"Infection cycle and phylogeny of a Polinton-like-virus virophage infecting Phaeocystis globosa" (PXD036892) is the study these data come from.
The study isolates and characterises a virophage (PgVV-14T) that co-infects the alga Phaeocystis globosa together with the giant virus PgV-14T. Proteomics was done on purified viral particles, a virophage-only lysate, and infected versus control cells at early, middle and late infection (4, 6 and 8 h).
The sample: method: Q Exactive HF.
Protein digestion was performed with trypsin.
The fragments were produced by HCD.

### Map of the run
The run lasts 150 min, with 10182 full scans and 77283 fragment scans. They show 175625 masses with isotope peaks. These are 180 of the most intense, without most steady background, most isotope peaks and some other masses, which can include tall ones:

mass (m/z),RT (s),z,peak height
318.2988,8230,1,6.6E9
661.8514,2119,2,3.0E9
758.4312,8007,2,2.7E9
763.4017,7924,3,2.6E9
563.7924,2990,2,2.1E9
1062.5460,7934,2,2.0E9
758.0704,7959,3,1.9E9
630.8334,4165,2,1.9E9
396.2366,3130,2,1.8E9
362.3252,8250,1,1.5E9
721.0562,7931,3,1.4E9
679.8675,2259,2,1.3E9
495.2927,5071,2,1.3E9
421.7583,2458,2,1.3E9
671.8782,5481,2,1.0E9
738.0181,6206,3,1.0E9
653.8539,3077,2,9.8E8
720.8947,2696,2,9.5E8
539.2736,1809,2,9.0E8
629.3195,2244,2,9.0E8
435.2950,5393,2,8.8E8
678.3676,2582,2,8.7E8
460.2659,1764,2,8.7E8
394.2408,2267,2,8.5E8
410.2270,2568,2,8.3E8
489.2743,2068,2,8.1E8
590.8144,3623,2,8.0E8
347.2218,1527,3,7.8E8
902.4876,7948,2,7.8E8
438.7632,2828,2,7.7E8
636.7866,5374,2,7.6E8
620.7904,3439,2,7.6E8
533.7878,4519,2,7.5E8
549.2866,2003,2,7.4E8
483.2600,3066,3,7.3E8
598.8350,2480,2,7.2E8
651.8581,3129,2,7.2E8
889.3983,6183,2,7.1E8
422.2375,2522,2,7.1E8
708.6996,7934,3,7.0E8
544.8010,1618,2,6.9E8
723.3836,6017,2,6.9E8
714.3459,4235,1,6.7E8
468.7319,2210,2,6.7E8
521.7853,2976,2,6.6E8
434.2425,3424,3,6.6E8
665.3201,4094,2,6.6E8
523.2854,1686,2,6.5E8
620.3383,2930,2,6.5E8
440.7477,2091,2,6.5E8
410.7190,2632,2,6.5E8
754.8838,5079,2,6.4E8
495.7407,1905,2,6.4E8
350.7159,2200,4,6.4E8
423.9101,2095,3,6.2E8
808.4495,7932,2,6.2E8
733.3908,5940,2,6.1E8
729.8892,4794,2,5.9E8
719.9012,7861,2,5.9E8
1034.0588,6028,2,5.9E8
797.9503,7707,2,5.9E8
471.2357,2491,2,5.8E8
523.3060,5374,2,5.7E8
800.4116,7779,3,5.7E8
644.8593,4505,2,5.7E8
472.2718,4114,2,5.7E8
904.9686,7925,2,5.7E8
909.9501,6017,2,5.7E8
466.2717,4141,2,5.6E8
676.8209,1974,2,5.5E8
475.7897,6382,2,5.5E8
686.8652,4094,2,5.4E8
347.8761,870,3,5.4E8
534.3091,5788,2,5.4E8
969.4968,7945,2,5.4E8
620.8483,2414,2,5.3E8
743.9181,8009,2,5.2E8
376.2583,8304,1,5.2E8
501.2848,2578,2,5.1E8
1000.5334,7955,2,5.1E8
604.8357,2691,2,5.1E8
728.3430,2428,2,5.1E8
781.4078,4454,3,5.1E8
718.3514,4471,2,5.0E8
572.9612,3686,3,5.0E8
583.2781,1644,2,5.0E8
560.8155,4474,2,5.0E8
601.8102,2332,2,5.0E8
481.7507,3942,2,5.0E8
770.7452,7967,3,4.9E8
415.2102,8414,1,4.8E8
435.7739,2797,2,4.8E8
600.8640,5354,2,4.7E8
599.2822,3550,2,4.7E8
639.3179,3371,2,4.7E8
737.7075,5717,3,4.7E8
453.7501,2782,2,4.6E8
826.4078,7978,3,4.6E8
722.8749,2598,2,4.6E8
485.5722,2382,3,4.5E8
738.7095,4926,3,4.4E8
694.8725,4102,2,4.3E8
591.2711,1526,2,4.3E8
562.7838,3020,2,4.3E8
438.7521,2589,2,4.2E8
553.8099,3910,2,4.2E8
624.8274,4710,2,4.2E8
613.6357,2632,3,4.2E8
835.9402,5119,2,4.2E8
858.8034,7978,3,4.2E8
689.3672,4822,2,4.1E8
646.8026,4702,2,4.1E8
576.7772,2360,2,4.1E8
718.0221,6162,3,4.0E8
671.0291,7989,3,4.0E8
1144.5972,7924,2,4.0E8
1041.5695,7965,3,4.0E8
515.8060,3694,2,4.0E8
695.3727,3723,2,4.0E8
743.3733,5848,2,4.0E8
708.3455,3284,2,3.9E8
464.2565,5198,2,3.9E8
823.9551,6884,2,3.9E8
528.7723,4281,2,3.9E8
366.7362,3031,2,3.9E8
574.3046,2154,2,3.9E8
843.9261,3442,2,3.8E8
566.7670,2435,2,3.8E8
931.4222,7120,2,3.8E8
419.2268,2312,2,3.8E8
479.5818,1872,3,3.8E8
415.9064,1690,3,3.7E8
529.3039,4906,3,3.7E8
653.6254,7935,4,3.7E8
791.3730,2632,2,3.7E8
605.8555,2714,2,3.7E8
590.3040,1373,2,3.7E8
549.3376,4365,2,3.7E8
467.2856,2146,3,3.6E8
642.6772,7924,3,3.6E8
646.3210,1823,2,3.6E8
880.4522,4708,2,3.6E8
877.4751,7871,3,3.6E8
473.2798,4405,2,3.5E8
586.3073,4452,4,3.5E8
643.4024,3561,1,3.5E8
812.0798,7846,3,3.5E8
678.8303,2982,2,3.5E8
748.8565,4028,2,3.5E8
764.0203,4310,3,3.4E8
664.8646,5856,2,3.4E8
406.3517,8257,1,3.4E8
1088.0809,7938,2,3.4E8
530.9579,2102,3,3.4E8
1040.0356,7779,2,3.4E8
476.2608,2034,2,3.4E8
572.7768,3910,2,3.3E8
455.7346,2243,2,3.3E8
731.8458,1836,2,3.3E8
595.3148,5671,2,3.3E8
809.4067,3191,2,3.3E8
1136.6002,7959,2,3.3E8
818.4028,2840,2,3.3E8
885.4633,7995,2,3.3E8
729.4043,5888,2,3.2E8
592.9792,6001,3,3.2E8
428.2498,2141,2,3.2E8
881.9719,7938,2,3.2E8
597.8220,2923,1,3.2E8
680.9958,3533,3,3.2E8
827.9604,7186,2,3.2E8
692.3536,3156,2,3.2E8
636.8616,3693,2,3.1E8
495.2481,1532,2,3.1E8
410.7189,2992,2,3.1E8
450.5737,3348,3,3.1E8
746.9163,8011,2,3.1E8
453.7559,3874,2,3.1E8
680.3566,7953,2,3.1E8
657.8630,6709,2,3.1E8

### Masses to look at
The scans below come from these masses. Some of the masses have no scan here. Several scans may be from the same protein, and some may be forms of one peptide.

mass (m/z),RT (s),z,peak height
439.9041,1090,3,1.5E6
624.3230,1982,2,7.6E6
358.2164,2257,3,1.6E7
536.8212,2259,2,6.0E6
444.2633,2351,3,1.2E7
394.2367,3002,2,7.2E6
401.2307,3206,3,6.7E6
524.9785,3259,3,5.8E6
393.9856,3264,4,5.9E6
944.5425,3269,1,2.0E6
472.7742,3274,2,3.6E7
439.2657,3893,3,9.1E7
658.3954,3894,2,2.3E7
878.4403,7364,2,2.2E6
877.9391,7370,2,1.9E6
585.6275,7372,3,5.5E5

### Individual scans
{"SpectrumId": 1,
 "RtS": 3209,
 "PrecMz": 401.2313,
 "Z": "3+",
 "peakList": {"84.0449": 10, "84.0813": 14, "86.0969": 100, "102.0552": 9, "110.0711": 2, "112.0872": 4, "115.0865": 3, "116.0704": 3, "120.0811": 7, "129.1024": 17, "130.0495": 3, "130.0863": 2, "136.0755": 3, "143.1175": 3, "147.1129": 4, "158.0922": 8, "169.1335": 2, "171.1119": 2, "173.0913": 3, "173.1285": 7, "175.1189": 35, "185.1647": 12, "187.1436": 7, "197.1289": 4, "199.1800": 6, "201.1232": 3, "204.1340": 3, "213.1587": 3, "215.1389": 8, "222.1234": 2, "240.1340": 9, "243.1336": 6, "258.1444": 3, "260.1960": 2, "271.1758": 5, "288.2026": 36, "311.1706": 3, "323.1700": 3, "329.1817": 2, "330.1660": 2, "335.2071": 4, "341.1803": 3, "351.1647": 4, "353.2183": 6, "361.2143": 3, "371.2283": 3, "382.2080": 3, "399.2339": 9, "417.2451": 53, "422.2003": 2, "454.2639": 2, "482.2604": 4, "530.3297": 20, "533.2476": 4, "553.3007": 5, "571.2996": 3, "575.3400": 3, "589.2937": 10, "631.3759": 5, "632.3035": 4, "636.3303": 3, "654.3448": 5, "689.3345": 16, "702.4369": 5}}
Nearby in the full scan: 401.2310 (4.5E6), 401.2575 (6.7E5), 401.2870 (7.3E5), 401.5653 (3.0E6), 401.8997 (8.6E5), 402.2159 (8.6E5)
Plausible peptides:
1. EKIEATIELR | 0.99
Ions assigned: imm. L/I (86.0969); y3 (417.2451); y2 (288.2026); y1 (175.1189); y4 (530.3297); imm. K-NH3 (84.0813); imm. E-H2O (84.0449); a1 (102.0552); y3-H2O (399.2339); b2-H2O (240.1340); y1-NH3 (158.0922); int TI (215.1389); int TI-CO (187.1436); int IE (243.1336); b3-H2O (353.2183); b5-H2O (553.3007); b6-H2O (654.3448); y5 (631.3759); y2-NH3 (271.1758); int TI-H2O (197.1289); b4-H2O (482.2604); imm. R-NH3 (112.0872); int AT (173.0913); b2 (258.1444); b3 (371.2283)

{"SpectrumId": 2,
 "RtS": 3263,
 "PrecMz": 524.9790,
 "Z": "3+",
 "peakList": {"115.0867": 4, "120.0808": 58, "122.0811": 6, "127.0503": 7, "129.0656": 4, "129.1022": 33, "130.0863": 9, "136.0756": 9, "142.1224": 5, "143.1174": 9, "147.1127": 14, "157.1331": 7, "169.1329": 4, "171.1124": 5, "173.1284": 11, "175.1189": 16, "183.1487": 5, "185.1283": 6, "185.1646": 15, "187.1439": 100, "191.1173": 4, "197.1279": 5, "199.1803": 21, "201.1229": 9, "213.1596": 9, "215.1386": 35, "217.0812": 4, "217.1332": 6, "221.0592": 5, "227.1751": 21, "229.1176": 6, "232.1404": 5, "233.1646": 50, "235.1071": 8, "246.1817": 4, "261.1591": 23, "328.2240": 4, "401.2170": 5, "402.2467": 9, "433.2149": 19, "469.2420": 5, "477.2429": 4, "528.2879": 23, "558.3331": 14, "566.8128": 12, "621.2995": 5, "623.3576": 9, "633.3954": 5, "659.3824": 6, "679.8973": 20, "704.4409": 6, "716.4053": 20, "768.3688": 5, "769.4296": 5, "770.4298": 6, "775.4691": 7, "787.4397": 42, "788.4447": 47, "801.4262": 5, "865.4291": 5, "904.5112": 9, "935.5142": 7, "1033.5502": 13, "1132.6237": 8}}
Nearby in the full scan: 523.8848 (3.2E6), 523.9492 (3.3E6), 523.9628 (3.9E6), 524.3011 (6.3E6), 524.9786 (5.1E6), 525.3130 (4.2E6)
Plausible peptides:
1. TILLVEEAATKKEK | 0.99
Ions assigned: a2 (187.1439); b2 (215.1386); y1-H2O (129.1022); y12++ (679.8973); y1 (147.1127); y9 (1033.5502); y10++ (566.8128); y1-NH3 (130.0863); y11++ (623.3576); y8 (904.5112); y10 (1132.6237); y7 (775.4691); y6 (704.4409); b2-H2O (197.1279); y5 (633.3954); b3 (328.2240)

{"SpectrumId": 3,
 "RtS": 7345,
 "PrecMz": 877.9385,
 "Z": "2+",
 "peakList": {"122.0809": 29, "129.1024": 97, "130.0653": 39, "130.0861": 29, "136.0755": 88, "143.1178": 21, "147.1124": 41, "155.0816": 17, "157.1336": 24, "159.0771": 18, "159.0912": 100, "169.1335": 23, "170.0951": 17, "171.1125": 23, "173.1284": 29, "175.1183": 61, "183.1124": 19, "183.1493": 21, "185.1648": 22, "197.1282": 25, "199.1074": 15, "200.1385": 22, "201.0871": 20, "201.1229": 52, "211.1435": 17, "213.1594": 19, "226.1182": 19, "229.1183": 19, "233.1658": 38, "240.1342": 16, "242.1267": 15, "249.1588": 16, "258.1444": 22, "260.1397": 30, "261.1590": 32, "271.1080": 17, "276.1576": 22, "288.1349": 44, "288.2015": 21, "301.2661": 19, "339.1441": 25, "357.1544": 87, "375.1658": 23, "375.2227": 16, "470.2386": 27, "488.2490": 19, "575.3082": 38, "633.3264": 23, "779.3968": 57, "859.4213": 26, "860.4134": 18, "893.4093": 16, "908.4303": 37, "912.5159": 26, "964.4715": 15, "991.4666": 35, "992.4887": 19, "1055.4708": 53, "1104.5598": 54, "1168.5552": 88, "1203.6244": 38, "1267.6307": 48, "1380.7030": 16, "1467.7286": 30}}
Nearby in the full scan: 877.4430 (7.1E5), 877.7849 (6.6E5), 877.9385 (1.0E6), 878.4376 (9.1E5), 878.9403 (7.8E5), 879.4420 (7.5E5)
Plausible peptides:
1. WTSIVLM(ox)EGFAEVEK | 0.99
Ions assigned: imm. W (159.0912); y1-H2O (129.1024); y10 (1168.5552); b3-H2O (357.1544); y7 (779.3968); y10-CH4SO (1104.5598); y9 (1055.4708); int SI (201.1229); y11 (1267.6307); b2 (288.1349); y1 (147.1124); y5 (575.3082); y11-CH4SO (1203.6244); y8 (908.4303); y9-CH4SO (991.4666); y13 (1467.7286); a2 (260.1397); int SI-CO (173.1284); y1-NH3 (130.0861); b4-H2O (470.2386); b3 (375.1658); int IV-CO (185.1648); y2 (276.1576); y2-H2O (258.1444); int AE (201.0871); int EV (229.1183); b4 (488.2490); int SI-H2O (183.1124); int IV (213.1594); y3 (375.2227); y12 (1380.7030)

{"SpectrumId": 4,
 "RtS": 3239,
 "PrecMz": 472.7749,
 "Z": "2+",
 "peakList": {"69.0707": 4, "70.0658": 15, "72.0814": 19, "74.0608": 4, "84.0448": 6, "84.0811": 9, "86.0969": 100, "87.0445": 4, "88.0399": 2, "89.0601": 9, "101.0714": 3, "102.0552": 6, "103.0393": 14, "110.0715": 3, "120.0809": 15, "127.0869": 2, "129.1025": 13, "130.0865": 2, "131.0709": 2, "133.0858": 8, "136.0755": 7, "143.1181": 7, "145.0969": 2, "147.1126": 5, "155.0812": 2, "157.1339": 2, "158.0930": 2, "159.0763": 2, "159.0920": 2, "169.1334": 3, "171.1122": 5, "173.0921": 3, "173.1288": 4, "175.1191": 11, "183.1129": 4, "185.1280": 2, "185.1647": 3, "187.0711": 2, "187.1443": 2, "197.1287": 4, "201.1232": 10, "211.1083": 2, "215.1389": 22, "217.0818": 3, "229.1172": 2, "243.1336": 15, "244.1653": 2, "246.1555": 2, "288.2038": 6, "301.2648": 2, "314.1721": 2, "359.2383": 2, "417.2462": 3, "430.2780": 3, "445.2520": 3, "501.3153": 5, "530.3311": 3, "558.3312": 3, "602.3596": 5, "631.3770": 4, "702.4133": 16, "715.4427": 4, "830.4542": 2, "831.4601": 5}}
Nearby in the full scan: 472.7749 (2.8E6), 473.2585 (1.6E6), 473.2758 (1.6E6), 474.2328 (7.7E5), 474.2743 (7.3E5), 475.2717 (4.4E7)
Against scan 1, the neutral mass is about 257.14 Da lighter. The peaks in common include scan 1's y1, y2, y3, y4 and y5.
Plausible peptides:
1. IEATIELR | 0.99
Ions assigned: imm. L/I (86.0969); a2 (215.1389); y6 (702.4133); b2 (243.1336); y1 (175.1191); imm. E-H2O (84.0448); y2 (288.2038); imm. E (102.0552); y7 (831.4601); y5 (631.3770); imm. T (74.0608); y4 (530.3311); y3 (417.2462); int AT (173.0921); y1-NH3 (158.0930); int AT-H2O (155.0812); b3 (314.1721); int AT-CO (145.0969)

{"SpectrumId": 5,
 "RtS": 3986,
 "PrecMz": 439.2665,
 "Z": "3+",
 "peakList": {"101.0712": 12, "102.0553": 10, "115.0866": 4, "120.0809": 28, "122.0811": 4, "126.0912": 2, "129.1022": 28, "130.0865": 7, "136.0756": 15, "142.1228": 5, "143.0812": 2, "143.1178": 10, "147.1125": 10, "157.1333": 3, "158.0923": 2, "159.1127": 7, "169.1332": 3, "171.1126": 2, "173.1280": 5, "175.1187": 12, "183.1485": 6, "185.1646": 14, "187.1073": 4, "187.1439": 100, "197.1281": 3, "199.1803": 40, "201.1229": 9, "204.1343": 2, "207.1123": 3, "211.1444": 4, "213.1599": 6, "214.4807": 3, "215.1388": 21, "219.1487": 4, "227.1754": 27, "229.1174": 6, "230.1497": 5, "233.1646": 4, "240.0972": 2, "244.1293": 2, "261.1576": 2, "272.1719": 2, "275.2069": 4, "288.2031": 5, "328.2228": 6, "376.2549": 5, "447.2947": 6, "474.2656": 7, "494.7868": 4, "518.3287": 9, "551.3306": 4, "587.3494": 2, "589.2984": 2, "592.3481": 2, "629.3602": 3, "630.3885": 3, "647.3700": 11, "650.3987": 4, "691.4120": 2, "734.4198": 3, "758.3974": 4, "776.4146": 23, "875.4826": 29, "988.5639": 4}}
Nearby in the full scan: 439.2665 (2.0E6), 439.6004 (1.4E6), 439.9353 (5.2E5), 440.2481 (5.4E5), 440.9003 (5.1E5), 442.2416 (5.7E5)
Compared with scan 2, this peptide measures about 257.14 Da lighter. Shared peaks include scan 2's b2, b3 and y1. Moved by the same mass: that scan's y5 to 376.2549 (y3 here), y6 to 447.2947 (y4 here), y7 to 518.3287 (y5 here), y8 to 647.3700 (y6 here), y9 to 776.4146 (y7 here).
Plausible peptides:
1. TILLVEEAATKK | 0.99
Ions assigned: a2 (187.1439); int IL-CO (199.1803); y8 (875.4826); y1-H2O (129.1022); int IL (227.1754); y7 (776.4146); b2 (215.1388); int LV-CO (185.1646); y6 (647.3700); y1 (147.1125); imm. E (102.0553); y5 (518.3287); int VE-CO (201.1229); y1-NH3 (130.0865); b3 (328.2228); int LV (213.1599); int VE (229.1174); y4 (447.2947); int TK (230.1497); y3 (376.2549); int AA-CO (115.0866); y2 (275.2069); y7-H2O (758.3974); y9 (988.5639); y9++ (494.7868); y10++ (551.3306); y6-H2O (629.3602); b2-H2O (197.1281); int AA (143.0812); int AAT (244.1293)

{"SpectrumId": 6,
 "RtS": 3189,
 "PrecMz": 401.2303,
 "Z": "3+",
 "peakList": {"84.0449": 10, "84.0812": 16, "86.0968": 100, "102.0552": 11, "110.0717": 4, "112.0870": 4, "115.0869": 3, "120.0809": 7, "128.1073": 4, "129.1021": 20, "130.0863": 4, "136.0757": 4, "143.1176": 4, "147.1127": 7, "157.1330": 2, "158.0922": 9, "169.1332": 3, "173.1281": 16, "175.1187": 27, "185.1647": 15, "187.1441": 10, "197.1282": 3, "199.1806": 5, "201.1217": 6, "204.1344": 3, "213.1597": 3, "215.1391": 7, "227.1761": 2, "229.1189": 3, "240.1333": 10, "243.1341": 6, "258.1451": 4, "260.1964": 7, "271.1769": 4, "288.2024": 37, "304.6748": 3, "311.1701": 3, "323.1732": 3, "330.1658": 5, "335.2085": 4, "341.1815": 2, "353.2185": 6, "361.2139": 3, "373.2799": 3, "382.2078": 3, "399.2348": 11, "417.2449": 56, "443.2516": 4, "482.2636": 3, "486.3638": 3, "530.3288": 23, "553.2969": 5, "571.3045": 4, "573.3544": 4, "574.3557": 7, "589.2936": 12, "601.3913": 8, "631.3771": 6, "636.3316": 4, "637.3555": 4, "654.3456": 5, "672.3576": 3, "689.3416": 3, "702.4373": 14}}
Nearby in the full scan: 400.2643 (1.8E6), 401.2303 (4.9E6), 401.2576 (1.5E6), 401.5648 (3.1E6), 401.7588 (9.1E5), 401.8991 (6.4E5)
The same precursor as scan 1 and at about the same time. Shared peaks include that scan's b2, y1, y2, y3, y4 and y5.
Plausible peptides:
1. EKIEATIELR | 0.99
Ions assigned: imm. L/I (86.0968); y3 (417.2449); y2 (288.2024); y1 (175.1187); y4 (530.3288); imm. K-NH3 (84.0812); a1 (102.0552); y3-H2O (399.2348); imm. E-H2O (84.0449); b2-H2O (240.1333); int TI-CO (187.1441); y1-NH3 (158.0922); int TI (215.1391); y5 (631.3771); b3-H2O (353.2185); int IE (243.1341); b6-H2O (654.3456); b5-H2O (553.2969); y2-NH3 (271.1769); imm. R-NH3 (112.0870); b2 (258.1451); b5 (571.3045); int TI-H2O (197.1282); b4-H2O (482.2636); b6 (672.3576)

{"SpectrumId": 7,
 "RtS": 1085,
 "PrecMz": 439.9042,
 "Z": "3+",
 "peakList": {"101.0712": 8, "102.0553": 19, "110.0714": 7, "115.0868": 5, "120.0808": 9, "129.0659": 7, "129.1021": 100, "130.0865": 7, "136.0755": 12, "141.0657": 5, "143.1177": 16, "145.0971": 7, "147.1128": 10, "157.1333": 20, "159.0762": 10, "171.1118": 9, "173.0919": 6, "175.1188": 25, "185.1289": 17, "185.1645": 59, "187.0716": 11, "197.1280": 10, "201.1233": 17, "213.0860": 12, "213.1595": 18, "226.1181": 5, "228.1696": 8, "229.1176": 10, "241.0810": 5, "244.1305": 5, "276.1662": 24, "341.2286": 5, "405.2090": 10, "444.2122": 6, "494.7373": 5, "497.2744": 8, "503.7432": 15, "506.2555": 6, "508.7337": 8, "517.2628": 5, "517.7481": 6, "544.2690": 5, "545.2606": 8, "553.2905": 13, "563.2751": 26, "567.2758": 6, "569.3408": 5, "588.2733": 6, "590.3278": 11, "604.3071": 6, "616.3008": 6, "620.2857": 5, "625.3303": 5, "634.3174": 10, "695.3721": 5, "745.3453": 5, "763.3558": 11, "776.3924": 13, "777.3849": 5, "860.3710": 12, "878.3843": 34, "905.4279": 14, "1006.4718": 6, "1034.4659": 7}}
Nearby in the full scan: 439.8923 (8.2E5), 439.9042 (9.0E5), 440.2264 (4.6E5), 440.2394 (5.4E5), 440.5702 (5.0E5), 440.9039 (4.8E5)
Plausible peptides:
1. VLVKDEAGTETR | 0.99
Ions assigned: a2 (185.1645); y8 (878.3843); y5 (563.2751); y1 (175.1188); y2 (276.1662); imm. E (102.0553); b2 (213.1595); y9++ (503.7432); y8-H2O (860.3710); y7 (763.3558); y3 (405.2090); y6 (634.3174); y4 (506.2555); y9 (1006.4718); y6-H2O (616.3008); y9-H2O++ (494.7373); y7-H2O (745.3453); y10-H2O++ (544.2690)

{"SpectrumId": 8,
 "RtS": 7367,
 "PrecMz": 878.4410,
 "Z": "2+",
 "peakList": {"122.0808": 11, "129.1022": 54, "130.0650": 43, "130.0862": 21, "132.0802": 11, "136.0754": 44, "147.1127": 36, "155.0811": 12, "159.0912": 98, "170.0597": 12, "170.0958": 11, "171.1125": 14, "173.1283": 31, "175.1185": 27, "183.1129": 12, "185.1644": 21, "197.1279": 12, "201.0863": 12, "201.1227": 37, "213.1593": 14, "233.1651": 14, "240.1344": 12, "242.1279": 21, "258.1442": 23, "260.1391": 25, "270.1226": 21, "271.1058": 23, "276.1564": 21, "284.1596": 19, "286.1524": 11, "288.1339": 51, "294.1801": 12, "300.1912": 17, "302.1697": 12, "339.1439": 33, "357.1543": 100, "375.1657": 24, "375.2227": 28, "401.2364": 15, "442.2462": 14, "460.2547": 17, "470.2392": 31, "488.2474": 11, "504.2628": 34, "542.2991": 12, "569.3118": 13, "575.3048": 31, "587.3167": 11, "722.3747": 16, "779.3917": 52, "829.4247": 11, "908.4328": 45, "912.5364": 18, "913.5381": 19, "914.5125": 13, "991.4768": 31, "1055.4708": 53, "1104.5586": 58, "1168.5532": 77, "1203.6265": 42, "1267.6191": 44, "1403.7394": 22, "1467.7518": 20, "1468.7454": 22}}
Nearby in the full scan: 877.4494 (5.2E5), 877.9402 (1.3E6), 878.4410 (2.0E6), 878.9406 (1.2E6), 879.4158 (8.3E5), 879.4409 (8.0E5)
Plausible peptides:
1. WTSIVLM(ox)EGFAEVEK isolated at M+1 | 0.99
Ions assigned: b3-H2O (357.1543); imm. W (159.0912); y10 (1168.5532); y10-CH4SO (1104.5586); y1-H2O (129.1022); y9 (1055.4708); y7 (779.3917); b2 (288.1339); y8 (908.4328); y11 (1267.6191); y11-CH4SO (1203.6265); int SI (201.1227); y1 (147.1127); y4 (504.2628); b4-H2O (470.2392); y9-CH4SO (991.4768); y5 (575.3048); int SI-CO (173.1283); y3 (375.2227); a2 (260.1391); b3 (375.1657); y2-H2O (258.1442); y13 isotope (1468.7454); y13-CH4SO (1403.7394); y2 (276.1564); b2-H2O (270.1226); y1-NH3 (130.0862); int IV-CO (185.1644); y13 (1467.7518); int TSI-H2O (284.1596); a4 (460.2547); int SIV (300.1912); y6 (722.3747); int TSIV (401.2364); int IV (213.1593); b5-H2O (569.3118); int SI-H2O (183.1129); int AE (201.0863); int TSI (302.1697); b7-H2O (829.4247); b5 (587.3167); b4 (488.2474)

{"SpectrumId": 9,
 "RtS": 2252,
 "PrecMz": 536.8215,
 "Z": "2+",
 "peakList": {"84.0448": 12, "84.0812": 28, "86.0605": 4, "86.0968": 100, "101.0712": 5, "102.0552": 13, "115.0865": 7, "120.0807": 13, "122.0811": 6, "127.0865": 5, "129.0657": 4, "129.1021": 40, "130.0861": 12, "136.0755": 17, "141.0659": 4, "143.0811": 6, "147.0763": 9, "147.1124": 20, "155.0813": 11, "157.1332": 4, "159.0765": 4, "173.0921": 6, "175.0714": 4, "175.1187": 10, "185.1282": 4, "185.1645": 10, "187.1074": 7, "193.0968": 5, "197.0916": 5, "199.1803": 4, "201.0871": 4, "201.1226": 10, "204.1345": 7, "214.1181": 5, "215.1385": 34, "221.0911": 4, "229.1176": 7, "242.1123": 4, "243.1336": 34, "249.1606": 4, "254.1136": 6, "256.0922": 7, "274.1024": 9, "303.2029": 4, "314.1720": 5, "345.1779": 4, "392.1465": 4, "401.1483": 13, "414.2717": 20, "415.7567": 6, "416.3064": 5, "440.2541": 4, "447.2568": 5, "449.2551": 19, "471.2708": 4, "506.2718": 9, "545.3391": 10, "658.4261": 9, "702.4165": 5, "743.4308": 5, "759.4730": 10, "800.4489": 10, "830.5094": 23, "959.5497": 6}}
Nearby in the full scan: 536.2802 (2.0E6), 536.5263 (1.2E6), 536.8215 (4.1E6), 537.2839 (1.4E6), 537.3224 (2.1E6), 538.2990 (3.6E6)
Compared with scan 4, this peptide measures about 128.09 Da heavier. Recurring here: that scan's b2 and b3. Moved by the same mass: scan 4's y3 to 545.3391 (y4 here), y4 to 658.4261 (y5 here), y5 to 759.4730 (y6 here), y6 to 830.5094 (y7 here), y7 to 959.5497 (y8 here).
Plausible peptides:
1. IEATIELRK | 0.95
Ions assigned: imm. L/I (86.0968); y1-H2O (129.1021); a2 (215.1385); b2 (243.1336); imm. K-NH3 (84.0812); y7 (830.5094); y1 (147.1124); imm. E (102.0552); imm. E-H2O (84.0448); y1-NH3 (130.0861); y4 (545.3391); y6 (759.4730); y5 (658.4261); y8 (959.5497); y7++ (415.7567); b3 (314.1720); y8-H2O++ (471.2708)

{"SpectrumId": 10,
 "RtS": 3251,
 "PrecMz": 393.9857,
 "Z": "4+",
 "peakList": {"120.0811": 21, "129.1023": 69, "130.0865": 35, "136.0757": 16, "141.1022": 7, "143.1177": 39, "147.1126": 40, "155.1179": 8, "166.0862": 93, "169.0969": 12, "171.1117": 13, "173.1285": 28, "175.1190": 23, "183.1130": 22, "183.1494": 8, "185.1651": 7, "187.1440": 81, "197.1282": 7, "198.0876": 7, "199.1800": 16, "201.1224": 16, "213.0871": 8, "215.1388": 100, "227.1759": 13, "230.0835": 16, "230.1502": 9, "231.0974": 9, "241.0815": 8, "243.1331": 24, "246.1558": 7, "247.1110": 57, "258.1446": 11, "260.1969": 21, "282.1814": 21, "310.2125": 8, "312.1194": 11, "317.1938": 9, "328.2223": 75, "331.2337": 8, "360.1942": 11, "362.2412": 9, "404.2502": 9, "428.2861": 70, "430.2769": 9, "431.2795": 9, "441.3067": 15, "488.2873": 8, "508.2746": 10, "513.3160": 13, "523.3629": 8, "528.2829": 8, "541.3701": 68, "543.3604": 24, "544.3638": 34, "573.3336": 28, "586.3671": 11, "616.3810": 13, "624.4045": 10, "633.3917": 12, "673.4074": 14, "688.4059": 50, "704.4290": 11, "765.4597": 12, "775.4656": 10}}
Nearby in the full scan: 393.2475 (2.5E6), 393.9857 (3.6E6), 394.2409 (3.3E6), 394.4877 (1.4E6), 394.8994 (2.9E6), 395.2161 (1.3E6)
Same neutral mass as scan 2, at another charge and at about the same time. Recurring here: scan 2's b2, b3, y1, y5, y6 and y7.
Plausible peptides:
1. TILLVEEAATKKEK | 0.99
Ions assigned: b2 (215.1388); a2 (187.1440); b3 (328.2223); y1-H2O (129.1023); y1 (147.1126); y1-NH3 (130.0865); b4 (441.3067); y5 (633.3917); y6 (704.4290); y2-H2O (258.1446); y7 (775.4656); y9-H2O++ (508.2746); y3 (404.2502); b3-H2O (310.2125); b2-H2O (197.1282)

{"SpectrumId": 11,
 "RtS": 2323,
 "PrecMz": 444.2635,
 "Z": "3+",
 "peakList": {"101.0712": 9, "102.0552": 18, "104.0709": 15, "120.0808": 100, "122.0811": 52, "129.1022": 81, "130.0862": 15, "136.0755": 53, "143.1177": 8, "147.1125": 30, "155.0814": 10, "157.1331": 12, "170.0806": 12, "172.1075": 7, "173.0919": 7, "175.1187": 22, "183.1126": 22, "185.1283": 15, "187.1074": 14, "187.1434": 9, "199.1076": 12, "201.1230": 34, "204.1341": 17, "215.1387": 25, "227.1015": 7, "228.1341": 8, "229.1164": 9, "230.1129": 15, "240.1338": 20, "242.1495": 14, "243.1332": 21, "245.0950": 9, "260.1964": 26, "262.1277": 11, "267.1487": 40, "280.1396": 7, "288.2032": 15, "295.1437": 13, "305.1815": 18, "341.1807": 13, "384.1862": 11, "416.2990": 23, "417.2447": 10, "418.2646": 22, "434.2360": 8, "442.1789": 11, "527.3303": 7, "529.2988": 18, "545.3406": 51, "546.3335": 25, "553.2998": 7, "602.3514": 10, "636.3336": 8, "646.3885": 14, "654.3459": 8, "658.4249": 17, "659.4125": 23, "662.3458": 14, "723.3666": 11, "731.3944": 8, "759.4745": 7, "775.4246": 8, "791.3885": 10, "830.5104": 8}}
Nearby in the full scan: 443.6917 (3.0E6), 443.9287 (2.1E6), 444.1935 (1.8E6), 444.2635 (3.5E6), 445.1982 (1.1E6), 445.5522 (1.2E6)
Plausible peptides:
1. EKIEATIELRK isolated at M+1 | 0.99
Ions assigned: y1-H2O (129.1022); y4 (545.3406); y1 (147.1125); y3 (416.2990); b2-H2O (240.1338); a1 (102.0552); y5 (658.4249); y1-NH3 (130.0862); b6-H2O (654.3459); y7 (830.5104); y4-H2O (527.3303); b5-H2O (553.2998); y6 (759.4745)

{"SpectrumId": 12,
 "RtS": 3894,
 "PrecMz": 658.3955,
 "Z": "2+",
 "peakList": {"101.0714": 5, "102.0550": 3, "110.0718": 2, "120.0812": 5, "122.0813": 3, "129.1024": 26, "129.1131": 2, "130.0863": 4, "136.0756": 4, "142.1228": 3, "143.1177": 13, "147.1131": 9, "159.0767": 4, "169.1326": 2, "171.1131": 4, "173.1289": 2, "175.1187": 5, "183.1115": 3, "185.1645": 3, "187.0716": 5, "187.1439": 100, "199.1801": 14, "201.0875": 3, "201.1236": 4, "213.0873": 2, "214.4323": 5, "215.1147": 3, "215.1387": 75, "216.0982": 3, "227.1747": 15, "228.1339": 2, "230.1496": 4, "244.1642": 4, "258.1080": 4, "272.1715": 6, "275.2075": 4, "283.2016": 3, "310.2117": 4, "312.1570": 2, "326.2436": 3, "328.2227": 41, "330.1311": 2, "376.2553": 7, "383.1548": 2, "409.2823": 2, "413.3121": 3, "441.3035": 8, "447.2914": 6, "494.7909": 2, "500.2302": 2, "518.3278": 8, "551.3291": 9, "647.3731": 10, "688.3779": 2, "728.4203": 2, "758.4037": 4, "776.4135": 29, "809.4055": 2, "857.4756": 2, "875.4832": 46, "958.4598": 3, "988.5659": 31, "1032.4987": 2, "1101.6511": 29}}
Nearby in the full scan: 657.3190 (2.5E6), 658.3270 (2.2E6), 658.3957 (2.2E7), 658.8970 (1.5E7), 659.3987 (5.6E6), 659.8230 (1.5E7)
The same neutral mass as scan 5, in a different charge state, but 2 min earlier. Shared peaks include that scan's y4, y5, y6, y7, y8, y9, y9++ and y10++.
Plausible peptides:
1. TILLVEEAATKK | 0.99
Ions assigned: a2 (187.1439); b2 (215.1387); y8 (875.4832); b3 (328.2227); y9 (988.5659); y10 (1101.6511); y7 (776.4135); y1-H2O (129.1024); int IL (227.1747); int IL-CO (199.1801); y6 (647.3731); y10++ (551.3291); y1 (147.1131); b4 (441.3035); y5 (518.3278); y3 (376.2553); y4 (447.2914); y2 (275.2075); y1-NH3 (130.0863); int TK (230.1496); y7-H2O (758.4037); b3-H2O (310.2117); int EA (201.0875); a4 (413.3121); int LLV (326.2436); imm. E (102.0550); y8-H2O (857.4756); int EEA (330.1311); y9++ (494.7909)

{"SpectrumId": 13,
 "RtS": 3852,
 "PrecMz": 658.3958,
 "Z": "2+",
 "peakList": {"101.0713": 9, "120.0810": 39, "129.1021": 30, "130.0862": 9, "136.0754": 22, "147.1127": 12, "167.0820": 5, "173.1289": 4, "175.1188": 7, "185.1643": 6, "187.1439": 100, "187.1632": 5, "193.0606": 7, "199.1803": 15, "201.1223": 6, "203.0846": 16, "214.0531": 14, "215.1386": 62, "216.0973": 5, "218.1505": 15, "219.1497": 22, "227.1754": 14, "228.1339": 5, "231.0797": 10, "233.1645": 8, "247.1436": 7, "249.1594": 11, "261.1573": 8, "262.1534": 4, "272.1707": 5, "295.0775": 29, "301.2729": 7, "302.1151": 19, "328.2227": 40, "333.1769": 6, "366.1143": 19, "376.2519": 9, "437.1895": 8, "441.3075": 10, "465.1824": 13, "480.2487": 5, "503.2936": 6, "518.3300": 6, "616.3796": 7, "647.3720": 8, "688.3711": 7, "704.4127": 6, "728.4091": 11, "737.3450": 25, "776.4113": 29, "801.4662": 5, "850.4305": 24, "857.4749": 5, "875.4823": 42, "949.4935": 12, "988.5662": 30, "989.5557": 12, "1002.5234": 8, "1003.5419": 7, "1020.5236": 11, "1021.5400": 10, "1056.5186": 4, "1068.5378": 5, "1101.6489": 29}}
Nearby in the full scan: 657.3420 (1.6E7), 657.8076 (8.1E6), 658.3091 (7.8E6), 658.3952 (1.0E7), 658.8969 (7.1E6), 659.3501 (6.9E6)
Same precursor as scan 12. The peaks in common include that scan's y1, y3, y5, y6, y7, y8, y9 and y10.
Plausible peptides:
1. TILLVEEAATKK | 0.99
Ions assigned: a2 (187.1439); b2 (215.1386); y8 (875.4823); b3 (328.2227); y1-H2O (129.1021); y9 (988.5662); y7 (776.4113); y10 (1101.6489); int IL-CO (199.1803); int IL (227.1754); y1 (147.1127); b4 (441.3075); y1-NH3 (130.0862); y3 (376.2519); y6 (647.3720); y5 (518.3300); y8-H2O (857.4749)

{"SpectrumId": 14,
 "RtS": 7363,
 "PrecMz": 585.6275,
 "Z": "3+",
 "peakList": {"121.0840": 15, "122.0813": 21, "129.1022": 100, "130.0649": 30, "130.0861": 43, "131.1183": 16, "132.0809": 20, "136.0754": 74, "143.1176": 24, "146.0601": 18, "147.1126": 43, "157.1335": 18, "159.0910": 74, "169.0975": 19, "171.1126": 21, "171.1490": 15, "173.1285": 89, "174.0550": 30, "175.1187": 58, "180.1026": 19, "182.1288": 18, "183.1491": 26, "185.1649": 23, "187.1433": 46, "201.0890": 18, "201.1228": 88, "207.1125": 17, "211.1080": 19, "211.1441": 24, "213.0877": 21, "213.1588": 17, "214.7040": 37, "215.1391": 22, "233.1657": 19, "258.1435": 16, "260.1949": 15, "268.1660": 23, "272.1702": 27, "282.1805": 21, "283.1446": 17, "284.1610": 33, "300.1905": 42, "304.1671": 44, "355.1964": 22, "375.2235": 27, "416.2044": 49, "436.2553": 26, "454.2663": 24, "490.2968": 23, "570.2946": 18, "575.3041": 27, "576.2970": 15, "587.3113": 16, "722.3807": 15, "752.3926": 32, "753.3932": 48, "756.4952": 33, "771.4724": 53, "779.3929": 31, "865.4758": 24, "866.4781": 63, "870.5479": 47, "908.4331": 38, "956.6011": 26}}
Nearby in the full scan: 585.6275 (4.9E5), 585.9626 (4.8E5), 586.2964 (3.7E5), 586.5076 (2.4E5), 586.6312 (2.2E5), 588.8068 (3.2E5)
The same neutral mass as scan 3, in a different charge state and at about the same time. Shared peaks include scan 3's y1, y3, y5, y7 and y8.
Plausible peptides:
1. WTSIVLM(ox)EGFAEVEK | 0.99
Ions assigned: y1-H2O (129.1022); imm. W (159.0910); y1-NH3 (130.0861); y1 (147.1126); y8 (908.4331); y7 (779.3929); y5 (575.3041); y3 (375.2235); y2-H2O (258.1435); b5 (587.3113)

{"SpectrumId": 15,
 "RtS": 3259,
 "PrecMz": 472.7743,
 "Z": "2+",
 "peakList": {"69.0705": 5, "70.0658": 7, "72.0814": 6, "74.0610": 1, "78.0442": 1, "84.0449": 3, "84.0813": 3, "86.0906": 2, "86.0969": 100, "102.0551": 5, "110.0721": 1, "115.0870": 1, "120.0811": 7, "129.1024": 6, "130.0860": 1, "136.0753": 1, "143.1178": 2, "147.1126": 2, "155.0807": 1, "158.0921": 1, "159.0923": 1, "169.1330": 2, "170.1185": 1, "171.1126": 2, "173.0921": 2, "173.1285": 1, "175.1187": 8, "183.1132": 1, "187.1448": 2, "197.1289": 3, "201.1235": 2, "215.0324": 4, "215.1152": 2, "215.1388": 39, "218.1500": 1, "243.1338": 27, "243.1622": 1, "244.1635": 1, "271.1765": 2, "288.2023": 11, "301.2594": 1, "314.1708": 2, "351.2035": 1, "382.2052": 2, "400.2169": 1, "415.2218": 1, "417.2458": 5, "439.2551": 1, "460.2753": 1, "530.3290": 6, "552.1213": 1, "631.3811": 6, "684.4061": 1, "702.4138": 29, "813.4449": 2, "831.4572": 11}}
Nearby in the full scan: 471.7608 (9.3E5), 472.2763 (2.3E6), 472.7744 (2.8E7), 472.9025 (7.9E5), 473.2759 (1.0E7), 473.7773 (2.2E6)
Same precursor as scan 4 and at about the same time. The peaks in common include scan 4's b3, y1, y2, y3, y4, y5, y6 and y7.
Plausible peptides:
1. IEATIELR | 0.99
Ions assigned: imm. L/I (86.0969); a2 (215.1388); y6 (702.4138); b2 (243.1338); y7 (831.4572); y2 (288.2023); y1 (175.1187); y5 (631.3811); y4 (530.3290); y3 (417.2458); imm. E (102.0551); imm. E-H2O (84.0449); b3 (314.1708); int AT (173.0921); y7-H2O (813.4449); y2-NH3 (271.1765); y6-H2O (684.4061); b4 (415.2218); y1-NH3 (158.0921); imm. T (74.0610); int AT-H2O (155.0807); y3-NH3 (400.2169)

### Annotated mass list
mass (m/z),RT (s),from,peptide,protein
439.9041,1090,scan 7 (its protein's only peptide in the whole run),VLVKDEAGTETR,Myosin motor domain-containing protein (A0A7S0E4J5) (rests on one peptide)
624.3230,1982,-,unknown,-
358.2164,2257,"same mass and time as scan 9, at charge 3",IEATIELRK,atpE
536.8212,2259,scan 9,IEATIELRK,atpE
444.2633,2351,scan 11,EKIEATIELRK isolated at M+1,atpE
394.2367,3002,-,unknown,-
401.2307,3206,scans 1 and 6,EKIEATIELR,atpE
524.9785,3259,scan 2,TILLVEEAATKKEK,atpE
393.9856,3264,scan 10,TILLVEEAATKKEK,atpE
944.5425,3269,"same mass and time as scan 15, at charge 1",IEATIELR,atpE
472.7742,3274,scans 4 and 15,IEATIELR,atpE
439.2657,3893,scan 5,TILLVEEAATKK,atpE
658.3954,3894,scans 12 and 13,TILLVEEAATKK,atpE
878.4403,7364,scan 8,WTSIVLM(ox)EGFAEVEK isolated at M+1,atpE
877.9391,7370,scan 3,WTSIVLM(ox)EGFAEVEK,atpE
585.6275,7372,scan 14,WTSIVLM(ox)EGFAEVEK,atpE

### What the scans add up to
- Scans 1, 2, 3, 4, 5, 6, 8, 9, 10, 11, 12, 13, 14 and 15: 7 peptides of ATP synthase CF1 epsilon subunit (atpE, G9FI97, Phaeocystis antarctica). These scans cover residues 57-71 and 99-121 of its 132 residues.